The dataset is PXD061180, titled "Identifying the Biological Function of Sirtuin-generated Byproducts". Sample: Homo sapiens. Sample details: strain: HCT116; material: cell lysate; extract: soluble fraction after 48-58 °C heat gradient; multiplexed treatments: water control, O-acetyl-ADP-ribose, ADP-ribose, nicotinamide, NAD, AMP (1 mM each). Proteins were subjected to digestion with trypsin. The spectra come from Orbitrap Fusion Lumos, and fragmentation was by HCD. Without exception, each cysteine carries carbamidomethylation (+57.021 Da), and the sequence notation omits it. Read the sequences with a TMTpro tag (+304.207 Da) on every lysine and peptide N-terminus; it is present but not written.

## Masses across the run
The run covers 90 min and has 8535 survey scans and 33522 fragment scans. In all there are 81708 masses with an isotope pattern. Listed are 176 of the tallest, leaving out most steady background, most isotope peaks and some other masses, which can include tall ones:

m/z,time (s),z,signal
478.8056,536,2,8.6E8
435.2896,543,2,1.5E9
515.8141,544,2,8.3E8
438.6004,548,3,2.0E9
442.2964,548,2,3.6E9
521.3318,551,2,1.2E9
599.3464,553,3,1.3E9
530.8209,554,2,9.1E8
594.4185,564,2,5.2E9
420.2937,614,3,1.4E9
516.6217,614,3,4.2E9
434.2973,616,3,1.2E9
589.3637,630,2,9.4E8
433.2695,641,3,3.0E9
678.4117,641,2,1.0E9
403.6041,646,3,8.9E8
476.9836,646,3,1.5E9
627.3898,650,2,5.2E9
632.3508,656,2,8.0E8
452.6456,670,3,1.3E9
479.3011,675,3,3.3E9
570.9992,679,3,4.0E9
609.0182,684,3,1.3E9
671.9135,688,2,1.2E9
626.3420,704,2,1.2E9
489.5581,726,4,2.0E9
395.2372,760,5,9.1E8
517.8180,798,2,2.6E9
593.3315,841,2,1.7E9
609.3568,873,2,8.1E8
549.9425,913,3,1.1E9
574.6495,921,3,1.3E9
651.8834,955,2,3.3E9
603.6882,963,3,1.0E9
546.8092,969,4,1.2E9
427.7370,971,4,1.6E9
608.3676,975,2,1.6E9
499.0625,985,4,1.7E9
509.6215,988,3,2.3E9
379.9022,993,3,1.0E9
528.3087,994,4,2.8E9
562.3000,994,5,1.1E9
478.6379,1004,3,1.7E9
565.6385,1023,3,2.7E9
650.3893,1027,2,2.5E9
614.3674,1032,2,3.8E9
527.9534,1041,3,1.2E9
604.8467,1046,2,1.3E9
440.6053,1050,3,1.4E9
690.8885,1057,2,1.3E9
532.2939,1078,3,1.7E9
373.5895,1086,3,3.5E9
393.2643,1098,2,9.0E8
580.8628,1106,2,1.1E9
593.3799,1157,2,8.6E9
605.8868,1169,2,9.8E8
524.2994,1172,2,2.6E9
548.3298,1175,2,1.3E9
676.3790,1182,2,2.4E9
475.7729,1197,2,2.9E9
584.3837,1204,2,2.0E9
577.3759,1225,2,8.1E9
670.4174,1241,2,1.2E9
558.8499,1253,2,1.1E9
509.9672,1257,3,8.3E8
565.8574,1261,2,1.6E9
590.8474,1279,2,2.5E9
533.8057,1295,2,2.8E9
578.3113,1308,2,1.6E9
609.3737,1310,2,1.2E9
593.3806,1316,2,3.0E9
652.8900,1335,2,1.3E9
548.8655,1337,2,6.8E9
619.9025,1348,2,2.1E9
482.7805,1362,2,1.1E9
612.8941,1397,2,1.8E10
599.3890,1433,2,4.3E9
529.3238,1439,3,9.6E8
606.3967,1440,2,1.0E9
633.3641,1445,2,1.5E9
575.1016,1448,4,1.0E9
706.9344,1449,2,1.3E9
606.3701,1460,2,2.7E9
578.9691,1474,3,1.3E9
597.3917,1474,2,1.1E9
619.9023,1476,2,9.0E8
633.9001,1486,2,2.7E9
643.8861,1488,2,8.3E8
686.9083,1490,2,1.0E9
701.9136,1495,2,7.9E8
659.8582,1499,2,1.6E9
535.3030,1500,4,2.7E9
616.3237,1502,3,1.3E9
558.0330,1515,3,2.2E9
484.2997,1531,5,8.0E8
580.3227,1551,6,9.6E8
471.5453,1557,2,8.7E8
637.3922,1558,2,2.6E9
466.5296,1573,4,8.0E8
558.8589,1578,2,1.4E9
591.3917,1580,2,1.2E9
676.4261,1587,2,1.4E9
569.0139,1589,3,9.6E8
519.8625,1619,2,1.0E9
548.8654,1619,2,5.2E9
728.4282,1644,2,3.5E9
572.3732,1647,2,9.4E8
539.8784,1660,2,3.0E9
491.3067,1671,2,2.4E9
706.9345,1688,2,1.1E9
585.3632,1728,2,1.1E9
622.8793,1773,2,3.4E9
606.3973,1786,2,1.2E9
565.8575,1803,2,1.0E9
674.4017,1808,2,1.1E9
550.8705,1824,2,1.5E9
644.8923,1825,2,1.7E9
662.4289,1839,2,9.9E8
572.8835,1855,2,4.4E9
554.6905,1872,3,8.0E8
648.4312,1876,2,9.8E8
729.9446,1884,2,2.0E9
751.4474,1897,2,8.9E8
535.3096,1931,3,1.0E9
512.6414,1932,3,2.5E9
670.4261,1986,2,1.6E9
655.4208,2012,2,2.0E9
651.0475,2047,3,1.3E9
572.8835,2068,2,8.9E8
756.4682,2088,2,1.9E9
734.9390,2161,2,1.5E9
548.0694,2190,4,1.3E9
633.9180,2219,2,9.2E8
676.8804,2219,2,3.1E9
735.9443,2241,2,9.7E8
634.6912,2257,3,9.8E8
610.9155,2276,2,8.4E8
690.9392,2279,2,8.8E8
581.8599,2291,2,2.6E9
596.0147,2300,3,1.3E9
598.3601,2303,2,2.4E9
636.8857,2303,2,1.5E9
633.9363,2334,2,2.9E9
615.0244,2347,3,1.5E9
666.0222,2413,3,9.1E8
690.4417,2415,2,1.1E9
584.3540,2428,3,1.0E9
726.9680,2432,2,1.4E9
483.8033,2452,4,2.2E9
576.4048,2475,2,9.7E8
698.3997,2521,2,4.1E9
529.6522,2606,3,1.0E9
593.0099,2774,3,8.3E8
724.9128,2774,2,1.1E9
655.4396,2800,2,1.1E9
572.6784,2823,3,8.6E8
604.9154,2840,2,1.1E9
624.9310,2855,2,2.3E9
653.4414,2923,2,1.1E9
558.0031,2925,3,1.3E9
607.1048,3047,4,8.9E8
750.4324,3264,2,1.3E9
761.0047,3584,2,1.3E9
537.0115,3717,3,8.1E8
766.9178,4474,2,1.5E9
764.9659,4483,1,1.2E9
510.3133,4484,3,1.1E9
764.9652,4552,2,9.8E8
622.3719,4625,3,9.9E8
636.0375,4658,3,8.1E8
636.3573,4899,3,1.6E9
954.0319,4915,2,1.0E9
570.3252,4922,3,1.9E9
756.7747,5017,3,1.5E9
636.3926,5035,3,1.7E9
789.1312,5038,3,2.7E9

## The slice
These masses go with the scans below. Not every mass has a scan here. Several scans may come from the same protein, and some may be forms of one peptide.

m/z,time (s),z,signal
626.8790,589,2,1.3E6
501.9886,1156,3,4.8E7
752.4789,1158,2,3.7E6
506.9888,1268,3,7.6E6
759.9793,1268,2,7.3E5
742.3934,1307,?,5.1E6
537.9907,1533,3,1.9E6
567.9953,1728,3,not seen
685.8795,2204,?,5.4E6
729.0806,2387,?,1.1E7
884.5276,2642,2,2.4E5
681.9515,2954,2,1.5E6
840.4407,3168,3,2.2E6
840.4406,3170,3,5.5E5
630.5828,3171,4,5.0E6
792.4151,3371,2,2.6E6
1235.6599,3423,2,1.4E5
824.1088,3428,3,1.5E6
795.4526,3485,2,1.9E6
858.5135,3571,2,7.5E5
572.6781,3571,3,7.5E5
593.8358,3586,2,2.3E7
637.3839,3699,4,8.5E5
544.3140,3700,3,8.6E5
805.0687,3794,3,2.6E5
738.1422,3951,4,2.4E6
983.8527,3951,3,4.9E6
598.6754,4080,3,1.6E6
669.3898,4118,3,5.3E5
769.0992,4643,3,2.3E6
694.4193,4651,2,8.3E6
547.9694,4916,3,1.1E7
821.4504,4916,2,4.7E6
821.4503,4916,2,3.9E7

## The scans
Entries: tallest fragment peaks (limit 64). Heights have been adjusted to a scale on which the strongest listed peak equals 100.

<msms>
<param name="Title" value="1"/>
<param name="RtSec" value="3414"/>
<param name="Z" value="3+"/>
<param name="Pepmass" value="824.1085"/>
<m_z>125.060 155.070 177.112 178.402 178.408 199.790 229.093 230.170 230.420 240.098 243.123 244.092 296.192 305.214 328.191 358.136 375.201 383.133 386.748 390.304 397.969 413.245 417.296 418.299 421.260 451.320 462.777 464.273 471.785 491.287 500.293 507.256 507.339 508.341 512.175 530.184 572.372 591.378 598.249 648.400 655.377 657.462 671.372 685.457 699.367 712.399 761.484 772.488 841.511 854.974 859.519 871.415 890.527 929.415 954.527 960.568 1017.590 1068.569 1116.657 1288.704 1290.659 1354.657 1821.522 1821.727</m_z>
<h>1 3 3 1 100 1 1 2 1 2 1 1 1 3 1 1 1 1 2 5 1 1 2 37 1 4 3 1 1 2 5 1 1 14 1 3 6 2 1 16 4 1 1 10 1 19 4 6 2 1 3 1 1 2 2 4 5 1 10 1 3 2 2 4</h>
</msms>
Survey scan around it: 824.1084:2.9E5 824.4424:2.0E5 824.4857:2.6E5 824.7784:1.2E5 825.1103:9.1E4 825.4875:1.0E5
What it could be:
1. IPGISSTGVGDGGNELGM[Oxidation]GK	99%
Source protein: D-glutamate cyclase, mitochondrial (DGLUCY, Q7Z3D6)
Peaks accounted for:
451.32	y1+
508.34	y2+
655.38	y3+
328.19	y3++
712.40	y4+
413.25	y5++
954.53	y6+
1068.57	y7+
1354.66	y11+
418.30	b1+
572.37	b3+
685.46	b4+
772.49	b5+
859.52	b6+
960.57	b7+
1017.59	b8+
1116.66	b9+
1288.70	b11+
591.38	y3-CH4SO+
296.19	y3-CH4SO++
648.40	y4-CH4SO+
761.48	y5-CH4SO+
890.53	y6-CH4SO+
1290.66	y11-CH4SO+
841.51	b6-H2O+
390.30	a1+
657.46	a4+
229.09	int GGN
244.09	int NE
358.14	int GGNE
305.21	tag ion

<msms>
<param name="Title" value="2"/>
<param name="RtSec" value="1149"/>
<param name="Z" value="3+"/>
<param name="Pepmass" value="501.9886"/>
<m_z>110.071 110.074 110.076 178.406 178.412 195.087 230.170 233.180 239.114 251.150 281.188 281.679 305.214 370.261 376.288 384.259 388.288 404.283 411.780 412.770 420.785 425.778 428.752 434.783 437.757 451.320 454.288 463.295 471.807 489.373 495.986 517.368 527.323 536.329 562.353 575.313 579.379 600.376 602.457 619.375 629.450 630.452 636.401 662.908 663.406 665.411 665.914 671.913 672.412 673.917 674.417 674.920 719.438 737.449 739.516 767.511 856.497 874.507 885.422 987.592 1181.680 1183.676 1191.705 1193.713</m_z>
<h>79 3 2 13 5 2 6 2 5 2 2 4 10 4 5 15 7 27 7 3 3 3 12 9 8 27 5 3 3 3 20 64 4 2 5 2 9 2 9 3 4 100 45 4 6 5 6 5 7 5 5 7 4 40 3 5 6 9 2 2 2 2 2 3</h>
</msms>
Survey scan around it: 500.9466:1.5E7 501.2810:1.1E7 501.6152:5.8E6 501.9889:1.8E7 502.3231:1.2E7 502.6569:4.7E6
What it could be:
1. VLLHTGQK	99%
Source protein: Aldo-keto reductase family 1 member A1 (AKR1A1, P14550)
Peaks accounted for:
451.32	y1+
579.38	y2+
636.40	y3+
737.45	y4+
874.51	y5+
437.76	y5++
987.59	y6+
404.28	b1+
517.37	b2+
630.45	b3+
767.51	b4+
384.26	b4++
434.78	b5++
463.30	b6++
527.32	b7++
562.35	y2-NH3+
281.68	y2-NH3++
619.38	y3-NH3+
719.44	y4-H2O+
856.50	y5-H2O+
428.75	y5-H2O++
425.78	b5-H2O++
454.29	b6-H2O++
376.29	a1+
489.37	a2+
602.46	a3+
739.52	a4+
495.99	parent-H2O+++
239.11	int HT
251.15	int LH
110.07	imm H
305.21	tag ion

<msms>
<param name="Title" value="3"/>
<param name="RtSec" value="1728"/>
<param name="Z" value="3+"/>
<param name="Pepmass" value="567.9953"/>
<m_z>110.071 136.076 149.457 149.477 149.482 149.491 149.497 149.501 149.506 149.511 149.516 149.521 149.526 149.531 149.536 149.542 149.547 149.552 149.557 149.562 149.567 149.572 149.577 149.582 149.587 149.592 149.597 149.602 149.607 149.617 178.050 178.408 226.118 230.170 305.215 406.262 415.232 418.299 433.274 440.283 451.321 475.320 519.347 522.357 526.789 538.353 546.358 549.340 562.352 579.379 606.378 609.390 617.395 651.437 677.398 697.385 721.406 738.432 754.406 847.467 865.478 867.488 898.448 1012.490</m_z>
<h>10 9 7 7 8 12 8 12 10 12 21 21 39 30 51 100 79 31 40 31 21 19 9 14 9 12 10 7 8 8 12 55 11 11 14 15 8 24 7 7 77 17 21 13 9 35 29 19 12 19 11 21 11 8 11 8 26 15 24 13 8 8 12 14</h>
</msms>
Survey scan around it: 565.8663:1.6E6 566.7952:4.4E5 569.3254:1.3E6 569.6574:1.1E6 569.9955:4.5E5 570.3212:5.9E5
What it could be: not identified

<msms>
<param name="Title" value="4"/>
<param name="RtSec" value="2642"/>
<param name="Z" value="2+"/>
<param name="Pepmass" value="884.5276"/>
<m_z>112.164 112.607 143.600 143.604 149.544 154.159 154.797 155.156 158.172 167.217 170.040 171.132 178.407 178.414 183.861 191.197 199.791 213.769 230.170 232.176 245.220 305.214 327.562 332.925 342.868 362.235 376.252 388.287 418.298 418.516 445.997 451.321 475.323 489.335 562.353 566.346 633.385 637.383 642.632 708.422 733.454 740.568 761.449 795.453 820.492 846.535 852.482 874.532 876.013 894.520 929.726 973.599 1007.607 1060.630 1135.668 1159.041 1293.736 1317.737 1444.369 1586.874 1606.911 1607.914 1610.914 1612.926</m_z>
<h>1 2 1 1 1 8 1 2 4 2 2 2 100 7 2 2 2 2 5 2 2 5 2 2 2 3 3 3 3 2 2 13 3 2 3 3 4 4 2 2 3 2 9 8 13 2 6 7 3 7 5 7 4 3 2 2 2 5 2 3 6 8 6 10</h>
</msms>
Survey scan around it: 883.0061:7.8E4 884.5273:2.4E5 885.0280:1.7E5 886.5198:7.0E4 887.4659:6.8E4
What it could be:
1. GISAQIVSAADK	99%
Source protein: Vacuolar protein sorting-associated protein 8 homolog (VPS8, Q8N3P4)
Peaks accounted for:
451.32	y1+
566.35	y2+
637.38	y3+
708.42	y4+
795.45	y5+
894.52	y6+
1007.61	y7+
1135.67	y8+
1293.74	y10+
362.24	b1+
475.32	b2+
562.35	b3+
633.39	b4+
761.45	b5+
874.53	b6+
973.60	b7+
1060.63	b8+
1317.74	b11+
733.45	a5+
846.54	a6+
876.01	parent-NH3++
305.21	tag ion

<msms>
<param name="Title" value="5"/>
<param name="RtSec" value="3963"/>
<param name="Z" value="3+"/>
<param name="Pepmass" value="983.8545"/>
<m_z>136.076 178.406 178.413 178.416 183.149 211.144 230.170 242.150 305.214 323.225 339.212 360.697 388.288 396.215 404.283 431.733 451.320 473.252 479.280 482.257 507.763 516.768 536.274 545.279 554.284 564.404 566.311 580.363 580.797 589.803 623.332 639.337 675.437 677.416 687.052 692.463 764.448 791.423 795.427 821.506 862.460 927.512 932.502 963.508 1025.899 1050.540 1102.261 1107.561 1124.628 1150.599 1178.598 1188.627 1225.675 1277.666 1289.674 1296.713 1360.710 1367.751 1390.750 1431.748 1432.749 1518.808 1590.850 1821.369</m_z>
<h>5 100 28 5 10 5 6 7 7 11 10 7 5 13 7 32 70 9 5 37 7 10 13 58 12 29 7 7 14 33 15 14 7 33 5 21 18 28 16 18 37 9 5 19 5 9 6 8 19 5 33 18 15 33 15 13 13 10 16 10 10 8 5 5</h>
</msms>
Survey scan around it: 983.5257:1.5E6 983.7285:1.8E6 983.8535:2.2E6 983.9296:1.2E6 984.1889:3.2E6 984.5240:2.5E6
What it could be:
1. SSSGPAATSGAVLQAATGM[Oxidation]YEQLK	99%
Source protein: 26S proteasome non-ATPase regulatory subunit 8 (PSMD8, P48556)
Peaks accounted for:
451.32	y1+
564.40	y2+
692.46	y3+
821.51	y4+
1188.63	y7+
1289.67	y8+
1360.71	y9+
1431.75	y10+
479.28	b2+
566.31	b3+
623.33	b4+
791.42	b6+
862.46	b7+
963.51	b8+
1050.54	b9+
1107.56	b10+
1178.60	b11+
1277.67	b12+
1390.75	b13+
1518.81	b14+
675.44	y3-NH3+
1124.63	y7-CH4SO+
1225.68	y8-CH4SO+
1296.71	y9-CH4SO+
1367.75	y10-CH4SO+
1150.60	a11+
136.08	imm Y
305.21	tag ion
1432.75	y10+ isotope

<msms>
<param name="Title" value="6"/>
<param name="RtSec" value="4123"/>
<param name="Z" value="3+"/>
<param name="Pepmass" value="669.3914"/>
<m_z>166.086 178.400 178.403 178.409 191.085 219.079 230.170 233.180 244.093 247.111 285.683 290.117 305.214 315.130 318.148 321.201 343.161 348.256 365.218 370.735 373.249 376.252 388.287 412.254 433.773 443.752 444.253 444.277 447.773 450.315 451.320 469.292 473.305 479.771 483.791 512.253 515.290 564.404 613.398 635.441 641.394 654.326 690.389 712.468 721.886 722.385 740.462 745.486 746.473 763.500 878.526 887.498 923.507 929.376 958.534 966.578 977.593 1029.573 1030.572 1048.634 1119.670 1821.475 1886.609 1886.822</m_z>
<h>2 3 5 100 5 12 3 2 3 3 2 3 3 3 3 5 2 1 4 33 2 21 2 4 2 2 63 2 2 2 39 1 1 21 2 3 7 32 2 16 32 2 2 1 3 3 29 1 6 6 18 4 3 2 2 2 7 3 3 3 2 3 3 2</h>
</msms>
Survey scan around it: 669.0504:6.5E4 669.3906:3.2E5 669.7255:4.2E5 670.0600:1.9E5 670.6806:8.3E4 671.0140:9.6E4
What it could be:
1. APPAVM[Oxidation]AAVDQALK	99%
Source protein: Peroxisomal 2,4-dienoyl-CoA reductase [(3E)-enoyl-CoA-producing] (DECR2, Q9NUI1)
Peaks accounted for:
451.32	y1+
564.40	y2+
635.44	y3+
763.50	y4+
878.53	y5+
977.59	y6+
1048.63	y7+
1119.67	y8+
376.25	b1+
473.31	b2+
641.39	b4+
740.46	b5+
887.50	b6+
958.53	b7+
1029.57	b8+
745.49	y4-H2O+
746.47	y4-NH3+
348.26	a1+
613.40	a4+
712.47	a5+
290.12	int M[Oxidation]AA
315.13	int DQA
318.15	int AVM[Oxidation]
343.16	int VDQ
365.22	int PPAV
512.25	int PPAVM[Oxidation]
305.21	tag ion
1030.57	b8+ isotope

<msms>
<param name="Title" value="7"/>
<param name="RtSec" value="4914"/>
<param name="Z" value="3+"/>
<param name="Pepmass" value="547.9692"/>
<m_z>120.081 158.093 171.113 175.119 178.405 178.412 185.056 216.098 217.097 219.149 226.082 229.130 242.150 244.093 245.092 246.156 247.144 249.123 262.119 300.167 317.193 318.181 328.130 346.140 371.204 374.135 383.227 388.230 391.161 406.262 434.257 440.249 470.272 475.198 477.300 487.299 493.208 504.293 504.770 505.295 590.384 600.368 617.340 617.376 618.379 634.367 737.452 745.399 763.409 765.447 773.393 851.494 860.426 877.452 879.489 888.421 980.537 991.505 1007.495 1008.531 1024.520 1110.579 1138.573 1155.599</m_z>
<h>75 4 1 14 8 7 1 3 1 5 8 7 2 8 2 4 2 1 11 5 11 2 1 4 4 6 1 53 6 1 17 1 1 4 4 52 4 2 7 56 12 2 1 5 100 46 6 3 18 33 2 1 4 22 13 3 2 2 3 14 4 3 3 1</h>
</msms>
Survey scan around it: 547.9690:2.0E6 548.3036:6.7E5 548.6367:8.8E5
What it could be:
1. EALFNEFVAAAR	99%
Source protein: Transcription elongation regulator 1 (TCERG1, O14776)
Peaks accounted for:
175.12	y1+
246.16	y2+
317.19	y3+
388.23	y4+
487.30	y5+
634.37	y6+
763.41	y7+
877.45	y8+
1024.52	y9+
434.26	b1+
505.30	b2+
618.38	b3+
765.45	b4+
879.49	b5+
1008.53	b6+
1155.60	b7+
158.09	y1-NH3+
229.13	y2-NH3+
300.17	y3-NH3+
371.20	y4-NH3+
470.27	y5-NH3+
617.34	y6-NH3+
745.40	y7-H2O+
860.43	y8-NH3+
1007.50	y9-NH3+
600.37	b3-H2O+
991.51	b6-NH3+
1138.57	b7-NH3+
406.26	a1+
477.30	a2+
590.38	a3+
737.45	a4+
851.49	a5+
980.54	a6+
171.11	int VA
216.10	int NE-CO
219.15	int FV-CO
226.08	int NE-H2O
242.15	int VAA
244.09	int NE
247.14	int FV
262.12	int FN
318.18	int FVA
391.16	int FNE
120.08	imm F

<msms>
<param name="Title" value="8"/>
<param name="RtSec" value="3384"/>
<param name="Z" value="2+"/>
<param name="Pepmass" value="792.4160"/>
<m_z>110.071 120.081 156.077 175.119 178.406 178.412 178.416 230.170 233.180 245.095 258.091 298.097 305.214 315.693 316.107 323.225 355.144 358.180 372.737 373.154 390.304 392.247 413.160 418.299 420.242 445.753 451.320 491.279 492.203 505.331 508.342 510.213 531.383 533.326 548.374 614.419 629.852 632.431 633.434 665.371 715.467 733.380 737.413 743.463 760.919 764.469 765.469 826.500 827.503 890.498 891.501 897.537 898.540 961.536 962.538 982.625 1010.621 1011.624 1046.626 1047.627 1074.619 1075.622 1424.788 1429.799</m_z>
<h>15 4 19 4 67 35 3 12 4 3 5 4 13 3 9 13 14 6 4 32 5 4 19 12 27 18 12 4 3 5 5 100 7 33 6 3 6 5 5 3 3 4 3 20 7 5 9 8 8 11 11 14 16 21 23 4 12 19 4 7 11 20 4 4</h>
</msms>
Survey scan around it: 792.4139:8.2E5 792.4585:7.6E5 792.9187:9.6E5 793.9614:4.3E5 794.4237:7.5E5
What it could be:
1. DLPLM[Oxidation]ALPPCH	99%
Source protein: Thymidylate synthase (TYMS, P04818)
Peaks accounted for:
156.08	y1+
316.11	y2+
413.16	y3+
510.21	y4+
420.24	b1+
533.33	b2+
743.46	b4+
890.50	b5+
961.54	b6+
1074.62	b7+
298.10	y2-H2O+
492.20	y4-H2O+
826.50	b5-CH4SO+
897.54	b6-CH4SO+
1010.62	b7-CH4SO+
392.25	a1+
505.33	a2+
715.47	a4+
1046.63	a7+
355.14	int PPC
358.18	int PLM[Oxidation]
110.07	imm H
305.21	tag ion
827.50	b5-CH4SO+ isotope
891.50	b5+ isotope
898.54	b6-CH4SO+ isotope
962.54	b6+ isotope

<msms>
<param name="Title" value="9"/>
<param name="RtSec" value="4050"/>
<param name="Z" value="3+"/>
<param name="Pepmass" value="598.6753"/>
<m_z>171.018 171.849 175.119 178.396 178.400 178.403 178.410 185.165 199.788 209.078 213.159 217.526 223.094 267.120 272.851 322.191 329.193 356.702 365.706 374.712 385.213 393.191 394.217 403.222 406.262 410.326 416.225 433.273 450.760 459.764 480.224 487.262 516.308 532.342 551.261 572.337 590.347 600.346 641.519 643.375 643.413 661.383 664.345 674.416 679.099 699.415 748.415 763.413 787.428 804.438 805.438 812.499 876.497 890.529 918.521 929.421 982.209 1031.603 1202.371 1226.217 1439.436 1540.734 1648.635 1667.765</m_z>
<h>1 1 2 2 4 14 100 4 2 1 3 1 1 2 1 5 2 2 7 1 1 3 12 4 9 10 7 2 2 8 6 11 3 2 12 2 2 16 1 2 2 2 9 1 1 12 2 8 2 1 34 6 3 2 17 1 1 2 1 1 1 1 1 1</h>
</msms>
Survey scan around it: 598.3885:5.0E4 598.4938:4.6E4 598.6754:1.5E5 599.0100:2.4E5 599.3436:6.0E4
What it could be:
1. TPSASGLLVLASAM[Oxidation]R	99%
Source protein: Dynein axonemal assembly factor 5 (DNAAF5, Q86Y56)
Peaks accounted for:
175.12	y1+
393.19	y3+
480.22	y4+
551.26	y5+
664.35	y6+
763.41	y7+
876.50	y8+
406.26	b1+
590.35	b3+
661.38	b4+
748.42	b5+
805.44	b6+
918.52	b7+
1031.60	b8+
329.19	y3-CH4SO+
416.23	y4-CH4SO+
487.26	y5-CH4SO+
600.35	y6-CH4SO+
699.42	y7-CH4SO+
812.50	y8-CH4SO+
572.34	b3-H2O+
643.38	b4-H2O+
787.43	b6-H2O+
890.53	a7+

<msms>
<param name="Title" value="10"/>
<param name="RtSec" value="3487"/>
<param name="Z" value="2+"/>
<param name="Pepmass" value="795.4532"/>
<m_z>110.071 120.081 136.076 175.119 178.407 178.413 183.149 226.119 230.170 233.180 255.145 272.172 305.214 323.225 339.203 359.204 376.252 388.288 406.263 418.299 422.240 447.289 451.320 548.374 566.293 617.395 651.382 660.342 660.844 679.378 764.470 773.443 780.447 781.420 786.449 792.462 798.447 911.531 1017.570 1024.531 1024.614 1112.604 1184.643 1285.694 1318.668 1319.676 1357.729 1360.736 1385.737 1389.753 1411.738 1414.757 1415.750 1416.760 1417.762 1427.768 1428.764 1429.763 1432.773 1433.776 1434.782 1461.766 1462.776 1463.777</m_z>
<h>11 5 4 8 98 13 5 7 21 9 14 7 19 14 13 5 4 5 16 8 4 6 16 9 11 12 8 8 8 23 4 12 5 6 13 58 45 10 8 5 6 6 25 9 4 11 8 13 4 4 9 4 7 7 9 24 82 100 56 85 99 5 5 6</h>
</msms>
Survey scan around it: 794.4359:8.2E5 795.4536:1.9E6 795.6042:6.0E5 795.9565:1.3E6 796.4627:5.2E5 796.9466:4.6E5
What it could be:
1. TCLLPQLTSPR	99%
Source protein: Cullin-associated NEDD8-dissociated protein 1 (CAND1, Q86VP6)
Peaks accounted for:
175.12	y1+
272.17	y2+
359.20	y3+
798.45	y7+
911.53	y8+
1024.61	y9+
1184.64	y10+
406.26	b1+
566.29	b2+
679.38	b3+
792.46	b4+
1017.57	b6+
255.15	y2-NH3+
781.42	y7-NH3+
651.38	a3+
764.47	a4+
786.45	parent-H2O++
339.20	int LPQ
305.21	tag ion

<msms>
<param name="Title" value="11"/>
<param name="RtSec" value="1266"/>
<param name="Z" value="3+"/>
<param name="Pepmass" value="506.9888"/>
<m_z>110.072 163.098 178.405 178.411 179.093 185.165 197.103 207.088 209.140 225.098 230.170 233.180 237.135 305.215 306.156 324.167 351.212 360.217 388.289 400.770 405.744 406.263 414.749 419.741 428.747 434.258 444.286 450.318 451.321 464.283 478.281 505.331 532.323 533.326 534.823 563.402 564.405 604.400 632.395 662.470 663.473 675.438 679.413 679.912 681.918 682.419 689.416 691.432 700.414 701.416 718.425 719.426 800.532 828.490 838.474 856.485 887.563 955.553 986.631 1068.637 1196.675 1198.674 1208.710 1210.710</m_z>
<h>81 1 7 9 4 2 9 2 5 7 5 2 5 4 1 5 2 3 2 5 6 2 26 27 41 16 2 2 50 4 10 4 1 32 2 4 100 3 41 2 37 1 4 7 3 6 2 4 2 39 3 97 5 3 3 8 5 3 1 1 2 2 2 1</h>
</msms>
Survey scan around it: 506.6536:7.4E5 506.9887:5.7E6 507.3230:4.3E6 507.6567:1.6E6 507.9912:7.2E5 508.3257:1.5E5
What it could be:
1. EVVSHVIK	99%
Source protein: 4-hydroxyphenylpyruvate dioxygenase (HPD, P32754)
Peaks accounted for:
451.32	y1+
564.41	y2+
663.47	y3+
800.53	y4+
400.77	y4++
887.56	y5+
444.29	y5++
986.63	y6+
434.26	b1+
533.33	b2+
632.40	b3+
719.43	b4+
856.49	b5+
428.75	b5++
955.55	b6+
478.28	b6++
1068.64	b7+
534.82	b7++
701.42	b4-H2O+
838.47	b5-H2O+
419.74	b5-H2O++
406.26	a1+
505.33	a2+
604.40	a3+
691.43	a4+
828.49	a5+
197.10	int SH-CO
207.09	int SH-H2O
209.14	int HV-CO
225.10	int SH
237.14	int HV
306.16	int VSH-H2O
324.17	int VSH
110.07	imm H
305.22	tag ion

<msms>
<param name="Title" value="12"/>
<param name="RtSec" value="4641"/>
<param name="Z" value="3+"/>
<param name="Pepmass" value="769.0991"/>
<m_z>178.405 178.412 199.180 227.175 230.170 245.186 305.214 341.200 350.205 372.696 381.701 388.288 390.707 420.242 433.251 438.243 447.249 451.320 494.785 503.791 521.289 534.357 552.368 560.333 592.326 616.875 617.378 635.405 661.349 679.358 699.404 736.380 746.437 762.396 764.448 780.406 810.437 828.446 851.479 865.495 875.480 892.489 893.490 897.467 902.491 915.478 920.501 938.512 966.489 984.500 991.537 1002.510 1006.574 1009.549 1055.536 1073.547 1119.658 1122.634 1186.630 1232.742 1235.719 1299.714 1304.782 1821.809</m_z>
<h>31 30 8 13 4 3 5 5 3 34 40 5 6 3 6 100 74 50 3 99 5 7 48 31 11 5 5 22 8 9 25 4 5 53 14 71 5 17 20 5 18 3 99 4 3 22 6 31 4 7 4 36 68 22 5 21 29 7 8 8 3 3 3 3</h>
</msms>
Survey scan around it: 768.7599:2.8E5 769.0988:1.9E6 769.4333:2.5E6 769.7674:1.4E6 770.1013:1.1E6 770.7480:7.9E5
What it could be:
1. DTASTIILLASSEM[Oxidation]TK	99%
Source protein: Maestro heat-like repeat-containing protein family member 1 (MROH1, Q8NDA8)
Peaks accounted for:
451.32	y1+
552.37	y2+
699.40	y3+
350.21	y3++
828.45	y4+
915.48	y5+
1002.51	y6+
1073.55	y7+
1186.63	y8+
1299.71	y9+
420.24	b1+
521.29	b2+
592.33	b3+
679.36	b4+
780.41	b5+
893.49	b6+
1006.57	b7+
1119.66	b8+
1232.74	b9+
534.36	y2-H2O+
635.41	y3-CH4SO+
341.20	y3-H2O++
764.45	y4-CH4SO+
810.44	y4-H2O+
851.48	y5-CH4SO+
897.47	y5-H2O+
938.51	y6-CH4SO+
984.50	y6-H2O+
1009.55	y7-CH4SO+
1055.54	y7-H2O+
1122.63	y8-CH4SO+
1235.72	y9-CH4SO+
661.35	b4-H2O+
762.40	b5-H2O+
875.48	b6-H2O+
865.50	a6+
199.18	int II-CO
227.18	int II
305.21	tag ion

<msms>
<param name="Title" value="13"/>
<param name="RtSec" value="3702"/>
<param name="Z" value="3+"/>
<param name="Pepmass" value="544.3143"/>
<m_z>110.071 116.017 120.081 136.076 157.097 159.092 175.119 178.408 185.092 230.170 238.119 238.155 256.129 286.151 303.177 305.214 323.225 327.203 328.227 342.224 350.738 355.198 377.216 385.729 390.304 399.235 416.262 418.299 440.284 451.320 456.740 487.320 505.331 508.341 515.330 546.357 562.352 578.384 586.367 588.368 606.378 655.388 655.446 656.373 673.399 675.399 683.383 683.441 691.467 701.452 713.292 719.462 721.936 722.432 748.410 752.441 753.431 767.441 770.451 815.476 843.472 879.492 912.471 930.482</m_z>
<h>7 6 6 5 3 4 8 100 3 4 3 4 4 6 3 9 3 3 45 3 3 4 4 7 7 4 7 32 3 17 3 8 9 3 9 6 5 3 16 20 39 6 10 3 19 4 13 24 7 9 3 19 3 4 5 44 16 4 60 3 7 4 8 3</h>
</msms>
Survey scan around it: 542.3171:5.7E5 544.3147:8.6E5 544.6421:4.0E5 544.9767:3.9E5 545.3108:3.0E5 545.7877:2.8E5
What it could be: no confident match

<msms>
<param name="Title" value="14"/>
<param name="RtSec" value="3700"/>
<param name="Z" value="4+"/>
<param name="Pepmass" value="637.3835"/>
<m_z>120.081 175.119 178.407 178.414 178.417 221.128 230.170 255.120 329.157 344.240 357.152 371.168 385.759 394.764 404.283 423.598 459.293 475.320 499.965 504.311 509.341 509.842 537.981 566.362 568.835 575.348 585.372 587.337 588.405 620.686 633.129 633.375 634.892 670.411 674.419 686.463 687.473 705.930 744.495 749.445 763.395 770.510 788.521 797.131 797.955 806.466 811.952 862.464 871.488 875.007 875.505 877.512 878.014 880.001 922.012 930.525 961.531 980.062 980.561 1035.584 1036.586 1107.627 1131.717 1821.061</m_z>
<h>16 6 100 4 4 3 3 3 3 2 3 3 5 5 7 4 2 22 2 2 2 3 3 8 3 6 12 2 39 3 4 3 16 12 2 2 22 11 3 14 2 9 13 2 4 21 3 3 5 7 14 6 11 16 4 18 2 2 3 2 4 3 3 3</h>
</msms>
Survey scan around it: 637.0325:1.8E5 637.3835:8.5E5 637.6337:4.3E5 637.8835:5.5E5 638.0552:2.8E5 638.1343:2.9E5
What it could be:
1. VALVTFNSAAHNKPSLIR	99%
Source protein: Cullin-associated NEDD8-dissociated protein 1 (CAND1, Q86VP6)
Peaks accounted for:
175.12	y1+
585.37	y5+
509.34	y6++
1131.72	y7+
566.36	y7++
634.89	y8++
423.60	y8+++
670.41	y9++
705.93	y10++
749.45	y11++
499.97	y11+++
806.47	y12++
537.98	y12+++
880.00	y13++
930.53	y14++
620.69	y14+++
980.06	y15++
404.28	b1+
475.32	b2+
588.41	b3+
687.47	b4+
788.52	b5+
797.96	y12-NH3++
871.49	y13-NH3++
922.01	y14-NH3++
770.51	b5-H2O+
633.13	parent-NH3++++
120.08	imm F
509.84	y6++ isotope
633.38	parent-NH3++++ isotope
980.56	y15++ isotope

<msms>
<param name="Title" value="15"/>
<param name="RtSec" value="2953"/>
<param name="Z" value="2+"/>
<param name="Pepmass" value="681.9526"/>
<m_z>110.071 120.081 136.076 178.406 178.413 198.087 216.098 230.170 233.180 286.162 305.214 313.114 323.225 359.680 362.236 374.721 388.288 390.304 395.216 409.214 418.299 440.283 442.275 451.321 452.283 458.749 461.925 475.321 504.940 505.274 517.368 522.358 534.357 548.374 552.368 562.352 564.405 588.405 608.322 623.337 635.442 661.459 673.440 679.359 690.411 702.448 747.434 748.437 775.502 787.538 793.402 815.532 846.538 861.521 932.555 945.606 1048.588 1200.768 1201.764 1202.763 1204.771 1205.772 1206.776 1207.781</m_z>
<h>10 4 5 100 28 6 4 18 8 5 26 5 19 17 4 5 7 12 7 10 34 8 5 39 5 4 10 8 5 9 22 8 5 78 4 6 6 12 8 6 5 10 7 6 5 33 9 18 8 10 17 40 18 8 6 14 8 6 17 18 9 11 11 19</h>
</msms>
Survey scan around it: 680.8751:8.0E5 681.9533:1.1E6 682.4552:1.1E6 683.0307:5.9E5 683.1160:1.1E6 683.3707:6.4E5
What it could be:
1. LVANLPK	99%
Source protein: Kit ligand (KITLG, P21583)
Peaks accounted for:
451.32	y1+
548.37	y2+
661.46	y3+
775.50	y4+
846.54	y5+
945.61	y6+
418.30	b1+
517.37	b2+
588.41	b3+
702.45	b4+
815.53	b5+
390.30	a1+
787.54	a5+
673.44	parent-NH3++
305.21	tag ion

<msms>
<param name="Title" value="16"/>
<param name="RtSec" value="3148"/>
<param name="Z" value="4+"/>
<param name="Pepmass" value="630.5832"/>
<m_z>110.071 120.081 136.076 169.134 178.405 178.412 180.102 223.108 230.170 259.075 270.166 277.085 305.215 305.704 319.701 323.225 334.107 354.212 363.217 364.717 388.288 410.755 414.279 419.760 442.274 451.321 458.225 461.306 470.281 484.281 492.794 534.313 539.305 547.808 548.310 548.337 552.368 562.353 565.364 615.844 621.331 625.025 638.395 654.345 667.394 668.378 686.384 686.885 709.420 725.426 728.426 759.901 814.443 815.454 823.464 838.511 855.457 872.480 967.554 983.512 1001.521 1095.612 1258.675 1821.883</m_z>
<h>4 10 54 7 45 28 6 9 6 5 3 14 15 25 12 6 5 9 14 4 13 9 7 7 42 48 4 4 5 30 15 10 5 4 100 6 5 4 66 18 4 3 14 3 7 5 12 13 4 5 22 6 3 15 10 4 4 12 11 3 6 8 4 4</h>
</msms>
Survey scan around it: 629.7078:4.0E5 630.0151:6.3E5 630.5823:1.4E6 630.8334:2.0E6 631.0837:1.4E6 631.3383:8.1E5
What it could be:
1. HPVSLEQYLM[Oxidation]EGSYNK	99%
Source protein: 26S proteasome non-ATPase regulatory subunit 8 (PSMD8, P48556)
Peaks accounted for:
451.32	y1+
565.36	y2+
728.43	y3+
364.72	y3++
815.45	y4+
872.48	y5+
1001.52	y6+
442.27	b1+
270.17	b2++
638.40	b3+
319.70	b3++
725.43	b4+
363.22	b4++
838.51	b5+
419.76	b5++
967.55	b6+
484.28	b6++
1095.61	b7+
548.31	b7++
1258.68	b8+
686.38	b9++
759.90	b10++
548.34	y2-NH3+
855.46	y5-NH3+
983.51	y6-H2O+
354.21	b4-H2O++
410.76	b5-H2O++
539.31	b7-H2O++
621.33	b8-NH3++
414.28	a1+
259.08	int M[Oxidation]E-H2O
277.09	int M[Oxidation]E
334.11	int M[Oxidation]EG
458.23	int SLEQ
654.35	int PVSLEQ
110.07	imm H
136.08	imm Y
305.22	tag ion
686.89	b9++ isotope

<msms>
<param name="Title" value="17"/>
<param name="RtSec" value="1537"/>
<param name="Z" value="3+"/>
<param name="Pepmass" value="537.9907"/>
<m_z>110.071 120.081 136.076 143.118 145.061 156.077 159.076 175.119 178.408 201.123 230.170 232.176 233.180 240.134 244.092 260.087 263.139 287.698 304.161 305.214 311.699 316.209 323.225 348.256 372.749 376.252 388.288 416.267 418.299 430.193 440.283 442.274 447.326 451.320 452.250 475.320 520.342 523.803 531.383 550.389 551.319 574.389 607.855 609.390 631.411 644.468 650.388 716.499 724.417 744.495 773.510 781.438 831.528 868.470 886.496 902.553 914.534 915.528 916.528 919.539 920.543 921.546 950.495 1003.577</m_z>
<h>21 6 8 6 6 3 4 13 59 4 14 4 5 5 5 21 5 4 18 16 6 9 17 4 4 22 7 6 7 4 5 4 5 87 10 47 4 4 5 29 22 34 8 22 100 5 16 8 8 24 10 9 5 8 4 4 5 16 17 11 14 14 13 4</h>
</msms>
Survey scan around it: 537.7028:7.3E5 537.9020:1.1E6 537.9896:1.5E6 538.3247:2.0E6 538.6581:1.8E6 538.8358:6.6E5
What it could be:
1. AVVGLSGDASK	99%
Source protein: Vacuolar protein sorting-associated protein 8 homolog (VPS8, Q8N3P4)
Peaks accounted for:
451.32	y1+
609.39	y3+
724.42	y4+
781.44	y5+
868.47	y6+
376.25	b1+
475.32	b2+
574.39	b3+
631.41	b4+
744.50	b5+
831.53	b6+
1003.58	b8+
520.34	y2-H2O+
348.26	a1+
447.33	a2+
716.50	a5+
145.06	int SG
159.08	int AS
201.12	int LS
244.09	int GDA
260.09	int SGD
305.21	tag ion

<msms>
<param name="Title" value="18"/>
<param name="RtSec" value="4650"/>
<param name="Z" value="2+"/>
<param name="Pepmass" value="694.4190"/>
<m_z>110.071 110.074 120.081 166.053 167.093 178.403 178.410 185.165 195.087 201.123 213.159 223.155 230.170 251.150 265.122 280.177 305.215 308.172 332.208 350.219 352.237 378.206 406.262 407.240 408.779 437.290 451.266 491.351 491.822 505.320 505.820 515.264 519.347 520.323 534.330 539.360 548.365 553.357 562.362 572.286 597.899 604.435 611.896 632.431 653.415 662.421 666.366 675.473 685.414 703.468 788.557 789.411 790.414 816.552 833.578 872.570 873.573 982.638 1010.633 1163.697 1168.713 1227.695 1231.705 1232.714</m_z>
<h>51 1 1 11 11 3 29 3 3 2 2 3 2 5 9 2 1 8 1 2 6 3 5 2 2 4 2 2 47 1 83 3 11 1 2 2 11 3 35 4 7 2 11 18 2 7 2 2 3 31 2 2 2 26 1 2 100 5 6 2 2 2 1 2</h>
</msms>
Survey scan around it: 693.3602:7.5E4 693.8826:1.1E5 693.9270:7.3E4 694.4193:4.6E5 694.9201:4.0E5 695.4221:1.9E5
What it could be:
1. TIIALGHLVM[Oxidation]	99%
Source protein: Cullin-associated NEDD8-dissociated protein 1 (CAND1, Q86VP6)
Peaks accounted for:
166.05	y1+
265.12	y2+
378.21	y3+
515.26	y4+
572.29	y5+
406.26	b1+
519.35	b2+
632.43	b3+
703.47	b4+
816.55	b5+
873.57	b6+
1010.63	b7+
505.82	b7++
562.36	b8++
611.90	b9++
201.12	y2-CH4SO+
451.27	y4-CH4SO+
553.36	b8-H2O++
491.35	a2+
604.44	a3+
675.47	a4+
788.56	a5+
982.64	a7+
662.42	parent-CH4SO++
685.41	parent-H2O++
167.09	int GH-CO
185.17	int LV-CO
195.09	int GH
213.16	int LV
223.16	int HL-CO
251.15	int HL
308.17	int LGH
350.22	int HLV
407.24	int GHLV
110.07	imm H
305.22	tag ion

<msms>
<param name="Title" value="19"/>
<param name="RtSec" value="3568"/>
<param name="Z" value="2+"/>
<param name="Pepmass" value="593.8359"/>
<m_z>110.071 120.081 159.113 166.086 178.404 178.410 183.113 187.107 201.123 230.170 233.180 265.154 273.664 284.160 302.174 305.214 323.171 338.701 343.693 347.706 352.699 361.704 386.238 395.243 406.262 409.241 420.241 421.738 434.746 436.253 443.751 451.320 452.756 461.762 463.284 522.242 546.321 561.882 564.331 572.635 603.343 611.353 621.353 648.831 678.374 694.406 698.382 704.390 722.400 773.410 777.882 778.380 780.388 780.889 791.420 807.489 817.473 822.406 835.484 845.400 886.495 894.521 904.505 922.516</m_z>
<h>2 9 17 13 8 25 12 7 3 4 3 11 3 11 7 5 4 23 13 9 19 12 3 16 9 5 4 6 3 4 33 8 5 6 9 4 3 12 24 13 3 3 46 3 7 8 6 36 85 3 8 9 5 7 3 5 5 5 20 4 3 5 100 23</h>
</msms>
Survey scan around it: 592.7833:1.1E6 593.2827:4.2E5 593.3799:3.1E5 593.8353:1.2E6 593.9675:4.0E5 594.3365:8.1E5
What it could be:
1. TGTGTLSVF	99%
Source protein: Thymidylate synthase (TYMS, P04818)
Peaks accounted for:
166.09	y1+
265.15	y2+
406.26	b1+
463.28	b2+
564.33	b3+
621.35	b4+
722.40	b5+
835.48	b6+
922.52	b7+
546.32	b3-H2O+
603.34	b4-H2O+
704.39	b5-H2O+
817.47	b6-H2O+
904.51	b7-H2O+
694.41	a5+
807.49	a6+
894.52	a7+
159.11	int SV-CO
183.11	int LS-H2O
187.11	int SV
201.12	int LS
120.08	imm F
305.21	tag ion

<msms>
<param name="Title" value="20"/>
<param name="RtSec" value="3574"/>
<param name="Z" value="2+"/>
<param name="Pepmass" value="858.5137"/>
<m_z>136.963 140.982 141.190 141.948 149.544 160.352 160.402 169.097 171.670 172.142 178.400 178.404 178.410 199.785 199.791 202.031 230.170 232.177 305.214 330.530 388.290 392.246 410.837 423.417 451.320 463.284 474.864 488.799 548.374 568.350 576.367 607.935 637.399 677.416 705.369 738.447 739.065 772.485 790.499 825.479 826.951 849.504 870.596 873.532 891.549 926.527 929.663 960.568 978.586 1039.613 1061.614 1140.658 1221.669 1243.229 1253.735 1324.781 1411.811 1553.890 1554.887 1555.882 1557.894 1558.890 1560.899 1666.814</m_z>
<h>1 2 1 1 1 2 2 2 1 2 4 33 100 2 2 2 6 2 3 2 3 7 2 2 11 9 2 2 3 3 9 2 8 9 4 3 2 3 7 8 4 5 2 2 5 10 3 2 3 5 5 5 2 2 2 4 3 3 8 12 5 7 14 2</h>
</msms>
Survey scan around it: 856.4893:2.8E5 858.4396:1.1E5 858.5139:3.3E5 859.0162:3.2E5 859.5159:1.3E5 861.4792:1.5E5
What it could be:
1. SAITLTSTWK	99%
Source protein: Transcription elongation regulator 1 (TCERG1, O14776)
Peaks accounted for:
451.32	y1+
637.40	y2+
738.45	y3+
825.48	y4+
926.53	y5+
1039.61	y6+
1140.66	y7+
1253.74	y8+
1324.78	y9+
392.25	b1+
463.28	b2+
576.37	b3+
677.42	b4+
790.50	b5+
891.55	b6+
978.59	b7+
772.49	b5-H2O+
873.53	b6-H2O+
960.57	b7-H2O+
1061.61	b8-H2O+
548.37	a3+
849.50	parent-H2O++
305.21	tag ion

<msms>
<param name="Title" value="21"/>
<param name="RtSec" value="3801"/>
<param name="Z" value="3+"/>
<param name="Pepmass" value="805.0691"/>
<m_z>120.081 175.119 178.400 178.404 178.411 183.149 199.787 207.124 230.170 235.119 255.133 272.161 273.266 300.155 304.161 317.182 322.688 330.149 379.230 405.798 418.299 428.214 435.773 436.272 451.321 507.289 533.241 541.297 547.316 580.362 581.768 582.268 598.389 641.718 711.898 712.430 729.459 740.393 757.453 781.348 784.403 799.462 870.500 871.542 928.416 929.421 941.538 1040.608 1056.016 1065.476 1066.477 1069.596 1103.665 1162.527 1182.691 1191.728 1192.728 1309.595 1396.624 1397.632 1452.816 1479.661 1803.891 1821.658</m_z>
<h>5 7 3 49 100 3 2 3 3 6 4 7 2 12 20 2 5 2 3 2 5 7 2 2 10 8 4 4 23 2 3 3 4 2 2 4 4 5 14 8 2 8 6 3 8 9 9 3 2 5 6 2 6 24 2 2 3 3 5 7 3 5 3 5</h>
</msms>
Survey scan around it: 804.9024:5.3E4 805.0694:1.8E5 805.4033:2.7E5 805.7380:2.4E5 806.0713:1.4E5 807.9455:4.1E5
What it could be:
1. NGAPIIM[Oxidation]SFPHFYQADER	99%
Source protein: Lysosome membrane protein 2 (SCARB2, Q14108)
Peaks accounted for:
175.12	y1+
304.16	y2+
781.35	y6+
928.42	y7+
1065.48	y8+
533.24	y8++
1162.53	y9+
581.77	y9++
1309.60	y10+
1396.62	y11+
547.32	b3+
757.45	b5+
1479.66	y12-CH4SO+
1040.61	b8-CH4SO+
729.46	a5+
120.08	imm F
582.27	y9++ isotope
929.42	y7+ isotope
1397.63	y11+ isotope

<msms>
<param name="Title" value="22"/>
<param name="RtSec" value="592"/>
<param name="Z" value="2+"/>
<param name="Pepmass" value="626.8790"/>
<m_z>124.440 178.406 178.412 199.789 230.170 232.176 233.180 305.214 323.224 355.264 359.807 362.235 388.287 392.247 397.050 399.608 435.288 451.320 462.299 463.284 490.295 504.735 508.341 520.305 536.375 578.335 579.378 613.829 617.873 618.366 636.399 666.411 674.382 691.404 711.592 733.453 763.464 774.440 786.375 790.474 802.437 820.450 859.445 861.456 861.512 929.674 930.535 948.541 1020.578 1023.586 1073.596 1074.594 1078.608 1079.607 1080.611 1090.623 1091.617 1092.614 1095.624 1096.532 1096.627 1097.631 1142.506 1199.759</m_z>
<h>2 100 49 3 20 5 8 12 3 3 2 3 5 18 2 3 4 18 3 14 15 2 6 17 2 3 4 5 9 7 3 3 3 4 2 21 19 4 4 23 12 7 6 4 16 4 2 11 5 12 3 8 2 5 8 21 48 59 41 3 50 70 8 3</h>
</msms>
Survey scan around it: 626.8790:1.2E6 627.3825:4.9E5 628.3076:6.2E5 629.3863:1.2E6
What it could be:
1. SAGPGQK	99%
Source protein: UBX domain-containing protein 6 (UBXN6, Q9BZV1)
Peaks accounted for:
451.32	y1+
579.38	y2+
636.40	y3+
733.45	y4+
790.47	y5+
861.51	y6+
392.25	b1+
463.28	b2+
520.31	b3+
674.38	b5+
802.44	b6+
435.29	a2+
774.44	a6+
617.87	parent-H2O++
618.37	parent-NH3++
305.21	tag ion

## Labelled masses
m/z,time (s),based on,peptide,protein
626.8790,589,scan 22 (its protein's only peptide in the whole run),SAGPGQK,UBXN6 (rests on one peptide)
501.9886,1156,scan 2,VLLHTGQK,AKR1A1
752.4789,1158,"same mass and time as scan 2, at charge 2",VLLHTGQK,AKR1A1
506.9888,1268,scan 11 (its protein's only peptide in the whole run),EVVSHVIK,HPD (rests on one peptide)
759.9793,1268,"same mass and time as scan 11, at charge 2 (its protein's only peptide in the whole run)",EVVSHVIK,HPD (rests on one peptide)
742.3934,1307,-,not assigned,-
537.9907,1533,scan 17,AVVGLSGDASK,VPS8
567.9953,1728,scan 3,not assigned,-
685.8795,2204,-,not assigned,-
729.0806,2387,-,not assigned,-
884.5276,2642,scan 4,GISAQIVSAADK,VPS8
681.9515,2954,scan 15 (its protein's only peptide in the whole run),LVANLPK,KITLG (rests on one peptide)
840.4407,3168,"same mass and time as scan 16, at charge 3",HPVSLEQYLM[Oxidation]EGSYNK,PSMD8
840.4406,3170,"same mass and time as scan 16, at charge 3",HPVSLEQYLM[Oxidation]EGSYNK,PSMD8
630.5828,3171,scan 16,HPVSLEQYLM[Oxidation]EGSYNK,PSMD8
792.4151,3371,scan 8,DLPLM[Oxidation]ALPPCH,TYMS
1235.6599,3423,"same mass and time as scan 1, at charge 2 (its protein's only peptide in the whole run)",IPGISSTGVGDGGNELGM[Oxidation]GK,DGLUCY (rests on one peptide)
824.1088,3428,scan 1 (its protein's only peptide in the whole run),IPGISSTGVGDGGNELGM[Oxidation]GK,DGLUCY (rests on one peptide)
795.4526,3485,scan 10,TCLLPQLTSPR,CAND1
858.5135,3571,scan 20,SAITLTSTWK,TCERG1
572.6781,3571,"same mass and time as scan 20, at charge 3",SAITLTSTWK,TCERG1
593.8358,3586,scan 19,TGTGTLSVF,TYMS
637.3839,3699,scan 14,VALVTFNSAAHNKPSLIR,CAND1
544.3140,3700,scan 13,not assigned,-
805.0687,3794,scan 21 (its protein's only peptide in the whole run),NGAPIIM[Oxidation]SFPHFYQADER,SCARB2 (rests on one peptide)
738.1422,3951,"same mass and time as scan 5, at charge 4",SSSGPAATSGAVLQAATGM[Oxidation]YEQLK,PSMD8
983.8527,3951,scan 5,SSSGPAATSGAVLQAATGM[Oxidation]YEQLK,PSMD8
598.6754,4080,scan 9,TPSASGLLVLASAM[Oxidation]R,DNAAF5
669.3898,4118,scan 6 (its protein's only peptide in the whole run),APPAVM[Oxidation]AAVDQALK,DECR2 (rests on one peptide)
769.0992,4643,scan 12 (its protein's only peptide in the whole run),DTASTIILLASSEM[Oxidation]TK,MROH1 (rests on one peptide)
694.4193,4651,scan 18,TIIALGHLVM[Oxidation],CAND1
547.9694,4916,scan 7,EALFNEFVAAAR,TCERG1
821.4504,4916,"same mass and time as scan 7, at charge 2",EALFNEFVAAAR,TCERG1
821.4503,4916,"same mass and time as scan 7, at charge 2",EALFNEFVAAAR,TCERG1

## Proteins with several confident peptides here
- Scans 4 and 17: 2 peptides of Vacuolar protein sorting-associated protein 8 homolog (VPS8, Q8N3P4). These scans cover residues 140-151 and 530-540 of its 1428 residues.
- Scans 5 and 16: 2 peptides of 26S proteasome non-ATPase regulatory subunit 8 (PSMD8, P48556). These scans cover residues 76-99 and 228-243 of its 350 residues.
- Scans 7 and 20: 2 peptides of Transcription elongation regulator 1 (TCERG1, O14776). These scans cover residues 770-781 and 969-978 of its 1098 residues.
- Scans 8 and 19: 2 peptides of Thymidylate synthase (TYMS, P04818). These scans cover residues 51-59 and 186-196 of its 313 residues.
- Scans 10, 14 and 18: 3 peptides of Cullin-associated NEDD8-dissociated protein 1 (CAND1, Q86VP6). These scans cover residues 178-188, 195-204 and 1025-1042 of its 1230 residues.